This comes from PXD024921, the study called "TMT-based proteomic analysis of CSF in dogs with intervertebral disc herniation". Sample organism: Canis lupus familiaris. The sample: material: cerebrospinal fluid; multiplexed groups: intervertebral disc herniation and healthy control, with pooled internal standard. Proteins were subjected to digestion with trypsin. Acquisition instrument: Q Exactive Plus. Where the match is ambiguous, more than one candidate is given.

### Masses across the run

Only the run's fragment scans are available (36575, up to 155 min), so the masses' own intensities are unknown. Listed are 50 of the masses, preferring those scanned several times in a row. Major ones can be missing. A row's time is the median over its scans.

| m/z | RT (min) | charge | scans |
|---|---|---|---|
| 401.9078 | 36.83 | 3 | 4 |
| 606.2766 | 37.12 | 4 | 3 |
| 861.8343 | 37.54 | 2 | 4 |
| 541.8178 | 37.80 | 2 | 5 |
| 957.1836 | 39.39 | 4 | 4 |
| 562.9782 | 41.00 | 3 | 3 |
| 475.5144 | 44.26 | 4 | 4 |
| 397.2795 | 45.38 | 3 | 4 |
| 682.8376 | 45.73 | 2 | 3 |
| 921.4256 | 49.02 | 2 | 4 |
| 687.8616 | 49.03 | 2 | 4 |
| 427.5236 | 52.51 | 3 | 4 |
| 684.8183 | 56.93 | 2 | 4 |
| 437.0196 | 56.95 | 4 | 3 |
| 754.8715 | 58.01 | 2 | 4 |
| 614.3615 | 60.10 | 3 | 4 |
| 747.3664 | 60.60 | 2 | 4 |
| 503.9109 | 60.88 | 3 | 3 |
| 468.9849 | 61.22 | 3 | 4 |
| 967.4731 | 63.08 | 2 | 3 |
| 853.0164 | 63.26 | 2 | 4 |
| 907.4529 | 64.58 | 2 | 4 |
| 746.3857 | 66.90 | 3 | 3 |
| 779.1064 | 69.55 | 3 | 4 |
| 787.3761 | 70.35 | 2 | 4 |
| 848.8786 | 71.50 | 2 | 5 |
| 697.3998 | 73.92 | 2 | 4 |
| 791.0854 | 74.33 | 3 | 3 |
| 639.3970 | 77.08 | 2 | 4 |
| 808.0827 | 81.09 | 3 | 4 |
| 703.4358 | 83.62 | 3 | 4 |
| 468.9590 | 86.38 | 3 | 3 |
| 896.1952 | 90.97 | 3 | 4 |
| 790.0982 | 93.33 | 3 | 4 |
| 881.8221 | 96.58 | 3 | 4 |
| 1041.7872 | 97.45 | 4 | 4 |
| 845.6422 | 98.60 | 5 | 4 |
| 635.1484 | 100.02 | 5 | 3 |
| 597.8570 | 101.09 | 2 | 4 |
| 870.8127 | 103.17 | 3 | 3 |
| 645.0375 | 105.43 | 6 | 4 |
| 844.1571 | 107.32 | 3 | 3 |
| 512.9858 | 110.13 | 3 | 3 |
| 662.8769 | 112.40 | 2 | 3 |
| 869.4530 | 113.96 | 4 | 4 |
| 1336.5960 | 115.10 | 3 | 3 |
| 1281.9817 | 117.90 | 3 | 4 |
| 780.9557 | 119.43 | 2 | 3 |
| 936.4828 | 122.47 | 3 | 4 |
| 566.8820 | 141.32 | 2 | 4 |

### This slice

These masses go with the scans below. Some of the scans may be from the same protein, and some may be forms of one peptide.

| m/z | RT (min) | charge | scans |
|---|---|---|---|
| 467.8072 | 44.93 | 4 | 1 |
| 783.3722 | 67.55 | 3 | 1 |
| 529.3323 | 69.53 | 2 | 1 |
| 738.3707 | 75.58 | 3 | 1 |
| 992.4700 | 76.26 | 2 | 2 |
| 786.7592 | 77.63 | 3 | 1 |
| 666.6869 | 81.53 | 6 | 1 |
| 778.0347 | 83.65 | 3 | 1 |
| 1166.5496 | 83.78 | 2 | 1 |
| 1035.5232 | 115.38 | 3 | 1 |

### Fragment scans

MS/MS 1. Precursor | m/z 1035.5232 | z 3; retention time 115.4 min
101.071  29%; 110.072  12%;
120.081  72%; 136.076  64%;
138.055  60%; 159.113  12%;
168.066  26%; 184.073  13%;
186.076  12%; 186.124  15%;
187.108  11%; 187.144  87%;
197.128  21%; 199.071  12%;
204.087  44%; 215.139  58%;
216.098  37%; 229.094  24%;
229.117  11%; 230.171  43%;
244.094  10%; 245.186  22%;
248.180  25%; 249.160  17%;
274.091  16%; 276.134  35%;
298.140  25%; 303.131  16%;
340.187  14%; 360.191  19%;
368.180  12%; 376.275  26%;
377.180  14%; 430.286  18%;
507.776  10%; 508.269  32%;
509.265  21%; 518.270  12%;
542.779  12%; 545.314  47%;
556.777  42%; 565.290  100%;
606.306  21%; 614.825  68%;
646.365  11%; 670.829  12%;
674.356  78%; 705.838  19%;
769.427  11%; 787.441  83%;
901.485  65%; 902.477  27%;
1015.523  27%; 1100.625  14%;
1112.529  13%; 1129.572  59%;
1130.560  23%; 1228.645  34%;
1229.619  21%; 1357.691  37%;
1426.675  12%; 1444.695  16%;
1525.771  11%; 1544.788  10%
What each peak is:
m/z 245.186: y(2)
m/z 430.286: b(2)
m/z 545.314: b(3)
m/z 674.356: b(4)
m/z 787.441: b(5)
m/z 901.485: b(6)
m/z 1015.523: b(7)
m/z 1129.572: b(8)
m/z 1228.645: b(9)
m/z 1357.691: b(10)
m/z 769.427: b(5)-18
m/z 1525.771: b(12)-18
m/z 646.365: a(4)
m/z 303.131: internal SQS
m/z 377.180: internal TFQ
m/z 101.071: Imm-Q
m/z 120.081: Imm-F
m/z 136.076: Imm-Y
m/z 230.171: intact tag
Candidates, best first:
  [+229.1629]-SIDELNNNVESVSQSSSSTFQYITLL, probability 90%

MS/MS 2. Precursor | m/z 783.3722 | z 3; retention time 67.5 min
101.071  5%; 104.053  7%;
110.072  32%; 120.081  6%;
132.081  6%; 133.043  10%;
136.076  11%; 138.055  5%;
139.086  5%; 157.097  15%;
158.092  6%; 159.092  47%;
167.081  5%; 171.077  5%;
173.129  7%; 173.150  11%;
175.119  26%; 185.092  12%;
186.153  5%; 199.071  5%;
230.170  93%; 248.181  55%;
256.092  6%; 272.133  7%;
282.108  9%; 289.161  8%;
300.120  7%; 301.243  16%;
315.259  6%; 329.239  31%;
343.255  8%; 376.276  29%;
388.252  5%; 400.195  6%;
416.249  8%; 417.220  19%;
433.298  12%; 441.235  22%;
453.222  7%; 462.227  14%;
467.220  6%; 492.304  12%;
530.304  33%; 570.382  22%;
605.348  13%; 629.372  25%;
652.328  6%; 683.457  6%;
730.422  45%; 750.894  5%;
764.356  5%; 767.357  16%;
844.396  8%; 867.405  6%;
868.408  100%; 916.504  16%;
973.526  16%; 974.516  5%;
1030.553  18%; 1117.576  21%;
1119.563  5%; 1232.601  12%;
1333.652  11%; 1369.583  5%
What each peak is:
m/z 175.119: y(1)
m/z 289.161: y(2)
m/z 417.220: y(3)
m/z 530.304: y(4)
m/z 629.372: y(5)
m/z 730.422: y(6)
m/z 916.504: y(7)
m/z 973.526: y(8)
m/z 1030.553: y(9)
m/z 1117.576: y(10)
m/z 1232.601: y(11)
m/z 1333.652: y(12)
m/z 329.239: b(1)
m/z 492.304: b(2)
m/z 652.328: b(3)
m/z 767.357: b(4)
m/z 158.092: y(1)-17
m/z 272.133: y(2)-17
m/z 400.195: y(3)-17
m/z 301.243: a(1)
m/z 101.071: Imm-Q
m/z 104.053: Imm-M
m/z 133.043: Imm-C(cam)
m/z 136.076: Imm-Y
m/z 159.092: Imm-W
m/z 230.170: intact tag
Candidates, best first:
  [+229.1629]-VYC[+57.0215]DM[+15.9949]TTDSGGWTVIQNR, probability 90%

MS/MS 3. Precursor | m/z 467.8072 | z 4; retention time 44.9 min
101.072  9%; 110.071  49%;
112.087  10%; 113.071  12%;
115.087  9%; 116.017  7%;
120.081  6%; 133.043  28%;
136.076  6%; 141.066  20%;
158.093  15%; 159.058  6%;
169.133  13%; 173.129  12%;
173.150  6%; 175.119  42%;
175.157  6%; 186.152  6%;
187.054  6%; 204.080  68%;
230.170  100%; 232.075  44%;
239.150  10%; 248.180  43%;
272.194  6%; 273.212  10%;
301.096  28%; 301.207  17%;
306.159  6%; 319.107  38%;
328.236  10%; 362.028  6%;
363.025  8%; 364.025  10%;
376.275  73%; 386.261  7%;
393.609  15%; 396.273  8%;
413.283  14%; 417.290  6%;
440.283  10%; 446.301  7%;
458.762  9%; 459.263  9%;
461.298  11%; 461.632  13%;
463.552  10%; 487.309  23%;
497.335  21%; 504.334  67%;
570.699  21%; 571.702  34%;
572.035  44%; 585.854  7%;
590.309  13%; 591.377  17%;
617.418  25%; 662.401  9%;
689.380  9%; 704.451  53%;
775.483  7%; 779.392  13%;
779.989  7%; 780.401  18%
What each peak is:
m/z 376.275: y(1)
m/z 504.334: y(2)
m/z 662.401: y(4)
m/z 301.207: b(1)
m/z 487.309: y(2)-17
m/z 440.283: b(2)-17
m/z 497.335: b(5)-17^2+
m/z 273.212: a(1)
m/z 463.552: precursor-17^4+
m/z 101.072: Imm-Q
m/z 112.087: Imm-R-17
m/z 230.170: intact tag
Candidates, best first:
  [+229.1629]-ARPVK[+229.1629]PVASQK[+229.1629], probability 99%

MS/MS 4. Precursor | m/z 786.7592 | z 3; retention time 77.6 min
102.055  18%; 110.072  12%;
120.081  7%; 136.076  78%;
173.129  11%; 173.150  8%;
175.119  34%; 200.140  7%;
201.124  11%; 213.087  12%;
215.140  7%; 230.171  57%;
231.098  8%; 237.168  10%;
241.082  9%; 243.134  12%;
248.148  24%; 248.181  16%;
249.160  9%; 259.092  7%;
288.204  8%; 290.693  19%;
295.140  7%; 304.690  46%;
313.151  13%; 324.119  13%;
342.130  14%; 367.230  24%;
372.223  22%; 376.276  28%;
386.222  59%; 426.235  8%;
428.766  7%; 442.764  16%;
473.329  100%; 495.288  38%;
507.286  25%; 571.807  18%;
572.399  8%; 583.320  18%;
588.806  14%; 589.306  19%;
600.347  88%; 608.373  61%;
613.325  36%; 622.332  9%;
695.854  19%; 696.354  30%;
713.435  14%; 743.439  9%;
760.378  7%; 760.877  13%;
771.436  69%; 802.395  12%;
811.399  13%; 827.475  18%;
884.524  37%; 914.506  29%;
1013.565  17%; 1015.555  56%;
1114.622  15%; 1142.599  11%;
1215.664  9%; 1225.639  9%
What each peak is:
m/z 175.119: y(1)
m/z 288.204: y(2)
m/z 600.347: y(5)
m/z 713.435: y(6)
m/z 827.475: y(7)
m/z 914.506: y(8)
m/z 1015.555: y(9)
m/z 1114.622: y(10)
m/z 1215.664: y(11)
m/z 367.230: b(1)
m/z 495.288: b(2)
m/z 248.148: b(2)^2+
m/z 608.373: b(3)
m/z 304.690: b(3)^2+
m/z 771.436: b(4)
m/z 386.222: b(4)^2+
m/z 884.524: b(5)
m/z 442.764: b(5)^2+
m/z 1013.565: b(6)
m/z 507.286: b(6)^2+
m/z 1142.599: b(7)
m/z 571.807: b(7)^2+
m/z 622.332: b(8)^2+
m/z 583.320: y(5)-17
m/z 1225.639: b(8)-18
m/z 613.325: b(8)-18^2+
m/z 743.439: a(4)
m/z 173.129: internal TV-28
m/z 201.124: internal TV
m/z 213.087: internal ET-18
m/z 215.140: internal IE-28
m/z 231.098: internal ET
m/z 241.082: internal EE-18
m/z 243.134: internal IE
m/z 259.092: internal EE
m/z 295.140: internal PTN-18
m/z 313.151: internal PTN
m/z 426.235: internal NIPT
m/z 102.055: Imm-E
m/z 110.072: Imm-H
m/z 136.076: Imm-Y
m/z 230.171: intact tag
Candidates, best first:
  [+229.1629]-HQLYIEETVTSNIPTNLR as its M+1 isotope, probability 99%

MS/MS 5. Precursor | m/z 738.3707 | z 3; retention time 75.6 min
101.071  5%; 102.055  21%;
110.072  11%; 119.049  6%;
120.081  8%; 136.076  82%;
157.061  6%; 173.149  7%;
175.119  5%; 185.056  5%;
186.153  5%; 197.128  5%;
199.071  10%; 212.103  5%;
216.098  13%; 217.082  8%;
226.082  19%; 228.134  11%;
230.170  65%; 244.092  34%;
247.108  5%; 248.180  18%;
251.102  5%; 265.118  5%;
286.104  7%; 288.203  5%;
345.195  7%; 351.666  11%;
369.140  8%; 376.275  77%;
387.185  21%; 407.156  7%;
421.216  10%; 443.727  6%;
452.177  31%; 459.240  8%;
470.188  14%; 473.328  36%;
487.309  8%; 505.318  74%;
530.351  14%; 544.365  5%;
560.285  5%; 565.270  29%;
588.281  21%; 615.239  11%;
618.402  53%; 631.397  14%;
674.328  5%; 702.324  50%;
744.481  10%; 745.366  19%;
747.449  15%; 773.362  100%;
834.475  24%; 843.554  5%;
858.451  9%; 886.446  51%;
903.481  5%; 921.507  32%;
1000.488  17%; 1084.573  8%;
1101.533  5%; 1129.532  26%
What each peak is:
m/z 376.275: y(1)
m/z 505.318: y(2)
m/z 618.402: y(3)
m/z 747.449: y(4)
m/z 834.475: y(5)
m/z 921.507: y(6)
m/z 1084.573: y(7)
m/z 345.195: b(1)
m/z 459.240: b(2)
m/z 588.281: b(3)
m/z 702.324: b(4)
m/z 773.362: b(5)
m/z 886.446: b(6)
m/z 1000.488: b(7)
m/z 1129.532: b(8)
m/z 487.309: y(2)-18
m/z 560.285: a(3)
m/z 674.328: a(4)
m/z 745.366: a(5)
m/z 858.451: a(6)
m/z 1101.533: a(8)
m/z 199.071: internal SE-18
m/z 216.098: internal NE-28
m/z 217.082: internal SE
m/z 226.082: internal NE-18
m/z 228.134: internal IN
m/z 244.092: internal NE
m/z 251.102: internal YS
m/z 407.156: internal NEY
m/z 102.055: Imm-E
m/z 136.076: Imm-Y
m/z 230.170: intact tag
Candidates, best first:
  [+229.1629]-DNENAINEYSSELEK[+229.1629], probability 99%

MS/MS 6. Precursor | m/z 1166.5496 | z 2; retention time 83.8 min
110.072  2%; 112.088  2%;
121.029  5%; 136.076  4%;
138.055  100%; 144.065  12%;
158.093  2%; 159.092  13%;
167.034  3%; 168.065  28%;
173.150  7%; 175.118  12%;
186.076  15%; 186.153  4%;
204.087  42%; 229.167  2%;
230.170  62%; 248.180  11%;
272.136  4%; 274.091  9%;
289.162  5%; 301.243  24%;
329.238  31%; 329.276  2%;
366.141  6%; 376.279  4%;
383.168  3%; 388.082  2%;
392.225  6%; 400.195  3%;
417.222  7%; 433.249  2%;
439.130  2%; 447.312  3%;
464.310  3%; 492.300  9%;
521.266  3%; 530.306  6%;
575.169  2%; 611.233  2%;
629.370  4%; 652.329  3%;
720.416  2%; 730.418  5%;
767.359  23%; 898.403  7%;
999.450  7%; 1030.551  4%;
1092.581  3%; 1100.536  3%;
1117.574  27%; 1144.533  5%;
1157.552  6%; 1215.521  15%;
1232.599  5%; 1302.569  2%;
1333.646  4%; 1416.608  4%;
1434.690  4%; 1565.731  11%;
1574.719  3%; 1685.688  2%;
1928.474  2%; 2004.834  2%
Relative to scan 2, this peptide measures about 16.01 Da lighter. Recurring here: scan 2's y(3), y(4), y(5), y(6), y(9), y(10), y(11) and y(12).
What each peak is:
m/z 175.118: y(1)
m/z 289.162: y(2)
m/z 417.222: y(3)
m/z 530.306: y(4)
m/z 629.370: y(5)
m/z 730.418: y(6)
m/z 1030.551: y(9)
m/z 1117.574: y(10)
m/z 1232.599: y(11)
m/z 1333.646: y(12)
m/z 1434.690: y(13)
m/z 1565.731: y(14)
m/z 329.238: b(1)
m/z 492.300: b(2)
m/z 652.329: b(3)
m/z 767.359: b(4)
m/z 898.403: b(5)
m/z 999.450: b(6)
m/z 1215.521: b(8)
m/z 1302.569: b(9)
m/z 1416.608: b(11)
m/z 158.093: y(1)-17
m/z 272.136: y(2)-17
m/z 400.195: y(3)-17
m/z 1100.536: y(10)-17
m/z 1685.688: b(13)-18
m/z 301.243: a(1)
m/z 464.310: a(2)
m/z 1157.552: precursor-18^2+
m/z 439.130: internal YC[+57.0215]D
m/z 112.088: Imm-R-17
m/z 136.076: Imm-Y
m/z 159.092: Imm-W
m/z 230.170: intact tag
Candidates, best first:
  [+229.1629]-VYC[+57.0215]DMTTDSGGWTVIQNR, probability 99%

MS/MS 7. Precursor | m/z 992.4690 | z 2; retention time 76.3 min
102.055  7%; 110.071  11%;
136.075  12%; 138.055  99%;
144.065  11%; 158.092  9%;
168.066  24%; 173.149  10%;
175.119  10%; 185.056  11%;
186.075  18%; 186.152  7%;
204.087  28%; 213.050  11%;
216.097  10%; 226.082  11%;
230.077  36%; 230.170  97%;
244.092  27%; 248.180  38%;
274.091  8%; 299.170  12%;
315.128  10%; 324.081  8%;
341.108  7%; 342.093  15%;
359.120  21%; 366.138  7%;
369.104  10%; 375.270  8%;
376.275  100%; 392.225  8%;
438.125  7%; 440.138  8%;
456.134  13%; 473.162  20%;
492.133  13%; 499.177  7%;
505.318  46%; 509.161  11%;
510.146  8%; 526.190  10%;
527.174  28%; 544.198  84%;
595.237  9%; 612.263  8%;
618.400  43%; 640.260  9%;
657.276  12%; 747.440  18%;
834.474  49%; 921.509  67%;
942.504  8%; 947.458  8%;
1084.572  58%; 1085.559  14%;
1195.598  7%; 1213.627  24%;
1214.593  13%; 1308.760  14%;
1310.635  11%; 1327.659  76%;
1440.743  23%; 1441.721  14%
Compared with scan 5, this peptide measures about 229.17 Da lighter. The peaks in common include that scan's y(1), y(2), y(3), y(4), y(5), y(6) and y(7). Moved by the same mass: that scan's b(2) to 230.077, b(3) to 359.120, b(4) to 473.162, b(5) to 544.198, b(6) to 657.276.
What each peak is:
m/z 376.275: y(1)
m/z 505.318: y(2)
m/z 618.400: y(3)
m/z 747.440: y(4)
m/z 834.474: y(5)
m/z 921.509: y(6)
m/z 1084.572: y(7)
m/z 1213.627: y(8)
m/z 1327.659: y(9)
m/z 1440.743: y(10)
m/z 230.077: b(2)
m/z 359.120: b(3)
m/z 473.162: b(4)
m/z 544.198: b(5)
m/z 657.276: b(6)
m/z 1195.598: y(8)-18
m/z 1310.635: y(9)-17
m/z 213.050: b(2)-17
m/z 341.108: b(3)-18
m/z 342.093: b(3)-17
m/z 456.134: b(4)-17
m/z 526.190: b(5)-18
m/z 527.174: b(5)-17
m/z 640.260: b(6)-17
m/z 216.097: internal NE-28
m/z 226.082: internal NE-18
m/z 244.092: internal NE
m/z 299.170: internal NAI
m/z 315.128: internal ENA
m/z 102.055: Imm-E
m/z 136.075: Imm-Y
m/z 230.170: intact tag
Candidates, best first:
  DNENAINEYSSELEK[+229.1629], probability 99%

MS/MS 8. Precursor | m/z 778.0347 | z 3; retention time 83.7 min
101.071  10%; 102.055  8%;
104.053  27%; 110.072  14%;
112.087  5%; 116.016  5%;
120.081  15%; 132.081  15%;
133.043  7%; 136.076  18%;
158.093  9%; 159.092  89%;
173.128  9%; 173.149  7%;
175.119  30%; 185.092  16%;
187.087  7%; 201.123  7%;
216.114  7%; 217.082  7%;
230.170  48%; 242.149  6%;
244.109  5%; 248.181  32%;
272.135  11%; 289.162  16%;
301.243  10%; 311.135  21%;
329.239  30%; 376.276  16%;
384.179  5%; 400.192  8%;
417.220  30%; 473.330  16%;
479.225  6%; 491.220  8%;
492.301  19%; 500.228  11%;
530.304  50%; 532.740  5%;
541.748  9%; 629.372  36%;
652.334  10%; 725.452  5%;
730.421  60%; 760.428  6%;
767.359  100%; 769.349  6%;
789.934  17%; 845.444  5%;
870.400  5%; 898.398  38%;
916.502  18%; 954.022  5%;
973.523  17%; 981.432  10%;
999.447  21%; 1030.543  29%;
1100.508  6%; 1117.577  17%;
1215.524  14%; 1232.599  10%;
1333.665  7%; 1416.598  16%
The same neutral mass as scan 6, at another charge and at about the same time. Recurring here: scan 6's y(2), y(3), y(4), y(5), y(6), y(9), y(10) and y(11).
What each peak is:
m/z 175.119: y(1)
m/z 289.162: y(2)
m/z 417.220: y(3)
m/z 530.304: y(4)
m/z 629.372: y(5)
m/z 730.421: y(6)
m/z 916.502: y(7)
m/z 973.523: y(8)
m/z 1030.543: y(9)
m/z 1117.577: y(10)
m/z 1232.599: y(11)
m/z 329.239: b(1)
m/z 492.301: b(2)
m/z 652.334: b(3)
m/z 767.359: b(4)
m/z 898.398: b(5)
m/z 999.447: b(6)
m/z 1215.524: b(8)
m/z 1416.598: b(11)
m/z 158.093: y(1)-17
m/z 272.135: y(2)-17
m/z 400.192: y(3)-17
m/z 981.432: b(6)-18
m/z 301.243: a(1)
m/z 870.400: a(5)
m/z 173.128: internal TV-28
m/z 201.123: internal TV
m/z 216.114: internal GW-28
m/z 217.082: internal TD
m/z 242.149: internal IQ
m/z 244.109: internal GW
m/z 101.071: Imm-Q
m/z 104.053: Imm-M
m/z 112.087: Imm-R-17
m/z 133.043: Imm-C(cam)
m/z 136.076: Imm-Y
m/z 159.092: Imm-W
m/z 230.170: intact tag
Candidates, best first:
  [+229.1629]-VYC[+57.0215]DMTTDSGGWTVIQNR, probability 99%

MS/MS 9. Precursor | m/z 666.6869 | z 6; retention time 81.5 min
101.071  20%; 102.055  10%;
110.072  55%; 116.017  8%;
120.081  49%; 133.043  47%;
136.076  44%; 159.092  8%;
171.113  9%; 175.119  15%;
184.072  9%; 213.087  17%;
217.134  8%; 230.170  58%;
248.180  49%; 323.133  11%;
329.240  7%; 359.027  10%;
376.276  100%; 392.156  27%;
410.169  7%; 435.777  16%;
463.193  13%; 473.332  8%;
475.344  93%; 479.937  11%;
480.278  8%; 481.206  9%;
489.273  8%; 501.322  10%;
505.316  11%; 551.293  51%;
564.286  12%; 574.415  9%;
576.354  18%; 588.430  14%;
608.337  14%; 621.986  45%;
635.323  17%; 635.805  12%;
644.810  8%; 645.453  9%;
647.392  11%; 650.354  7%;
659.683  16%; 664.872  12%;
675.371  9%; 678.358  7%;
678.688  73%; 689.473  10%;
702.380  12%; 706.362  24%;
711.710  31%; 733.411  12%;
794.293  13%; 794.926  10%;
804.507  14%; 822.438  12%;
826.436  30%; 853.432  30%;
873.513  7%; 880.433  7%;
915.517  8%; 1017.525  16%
What each peak is:
m/z 376.276: y(1)
m/z 475.344: y(2)
m/z 588.430: y(3)
m/z 689.473: y(4)
m/z 804.507: y(5)
m/z 794.926: y(12)^2+
m/z 435.777: b(4)^2+
m/z 608.337: b(8)^2+
m/z 664.872: b(9)^2+
m/z 733.411: b(10)^2+
m/z 489.273: b(10)^3+
m/z 826.436: b(12)^2+
m/z 551.293: b(12)^3+
m/z 621.986: b(14)^3+
m/z 659.683: b(15)^3+
m/z 1017.525: b(16)^2+
m/z 678.688: b(16)^3+
m/z 711.710: b(17)^3+
m/z 171.113: internal LG
m/z 213.087: internal PD
m/z 101.071: Imm-Q
m/z 110.072: Imm-H
m/z 133.043: Imm-C(cam)
m/z 230.170: intact tag
Candidates, best first:
  [+229.1629]-K[+229.1629]APDAGGC[+57.0215]LHADPDLGVLC[+57.0215]PTGC[+57.0215]QLQDTLVK[+229.1629] as its M+1 isotope, probability 98%

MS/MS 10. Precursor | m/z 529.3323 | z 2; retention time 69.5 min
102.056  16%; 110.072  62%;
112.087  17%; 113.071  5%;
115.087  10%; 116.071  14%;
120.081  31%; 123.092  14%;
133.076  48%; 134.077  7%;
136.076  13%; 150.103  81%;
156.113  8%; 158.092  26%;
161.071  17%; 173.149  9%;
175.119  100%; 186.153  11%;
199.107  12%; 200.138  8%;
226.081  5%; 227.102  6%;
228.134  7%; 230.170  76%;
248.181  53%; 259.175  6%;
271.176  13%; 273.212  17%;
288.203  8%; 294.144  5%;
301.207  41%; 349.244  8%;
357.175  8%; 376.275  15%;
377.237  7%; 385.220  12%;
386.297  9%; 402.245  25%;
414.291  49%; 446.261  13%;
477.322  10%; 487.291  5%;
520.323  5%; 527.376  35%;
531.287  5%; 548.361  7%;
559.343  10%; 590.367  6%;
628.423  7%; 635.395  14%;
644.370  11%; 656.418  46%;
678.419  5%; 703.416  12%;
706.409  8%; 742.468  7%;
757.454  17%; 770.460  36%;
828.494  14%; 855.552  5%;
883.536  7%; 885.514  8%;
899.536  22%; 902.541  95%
What each peak is:
m/z 175.119: y(1)
m/z 288.203: y(2)
m/z 402.245: y(3)
m/z 531.287: y(4)
m/z 644.370: y(5)
m/z 757.454: y(6)
m/z 301.207: b(1)
m/z 414.291: b(2)
m/z 527.376: b(3)
m/z 656.418: b(4)
m/z 770.460: b(5)
m/z 883.536: b(6)
m/z 158.092: y(1)-17
m/z 271.176: y(2)-17
m/z 385.220: y(3)-17
m/z 273.212: a(1)
m/z 386.297: a(2)
m/z 628.423: a(4)
m/z 742.468: a(5)
m/z 855.552: a(6)
m/z 520.323: precursor-18^2+
m/z 357.175: internal LEN
m/z 102.056: Imm-E
m/z 112.087: Imm-R-17
m/z 230.170: intact tag
Candidates, best first:
  [+229.1629]-AILENLR, probability 99%

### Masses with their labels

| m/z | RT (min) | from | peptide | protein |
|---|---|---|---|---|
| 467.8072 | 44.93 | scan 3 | [+229.1629]-ARPVK[+229.1629]PVASQK[+229.1629] | Fibrinogen beta chain (A0A8C0RFP0) |
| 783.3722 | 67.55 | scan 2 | [+229.1629]-VYC[+57.0215]DM[+15.9949]TTDSGGWTVIQNR | Fibrinogen beta chain (A0A8C0RFP0) |
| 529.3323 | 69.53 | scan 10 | [+229.1629]-AILENLR | Fibrinogen beta chain (A0A8C0RFP0) |
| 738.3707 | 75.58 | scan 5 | [+229.1629]-DNENAINEYSSELEK[+229.1629] | Fibrinogen beta chain (A0A8C0RFP0) |
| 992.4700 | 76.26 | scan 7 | DNENAINEYSSELEK[+229.1629] | Fibrinogen beta chain (A0A8C0RFP0) |
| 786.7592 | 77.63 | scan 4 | [+229.1629]-HQLYIEETVTSNIPTNLR as its M+1 isotope | Fibrinogen beta chain (A0A8C0RFP0) |
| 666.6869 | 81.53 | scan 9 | [+229.1629]-K[+229.1629]APDAGGC[+57.0215]LHADPDLGVLC[+57.0215]PTGC[+57.0215]QLQDTLVK[+229.1629] as its M+1 isotope | Fibrinogen beta chain (A0A8C0RFP0) |
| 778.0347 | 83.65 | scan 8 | [+229.1629]-VYC[+57.0215]DMTTDSGGWTVIQNR | Fibrinogen beta chain (A0A8C0RFP0) |
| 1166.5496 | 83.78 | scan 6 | [+229.1629]-VYC[+57.0215]DMTTDSGGWTVIQNR | Fibrinogen beta chain (A0A8C0RFP0) |
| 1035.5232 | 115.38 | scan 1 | [+229.1629]-SIDELNNNVESVSQSSSSTFQYITLL | Fibrinogen beta chain (A0A8C0RFP0) |

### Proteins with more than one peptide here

- Scans 1, 2, 3, 4, 5, 6, 7, 8, 9 and 10: 7 peptides of Fibrinogen beta chain (A0A8C0RFP0). These scans cover residues 77-87, 92-122, 130-155, 168-200, 204-210 and 272-289 of its 460 residues.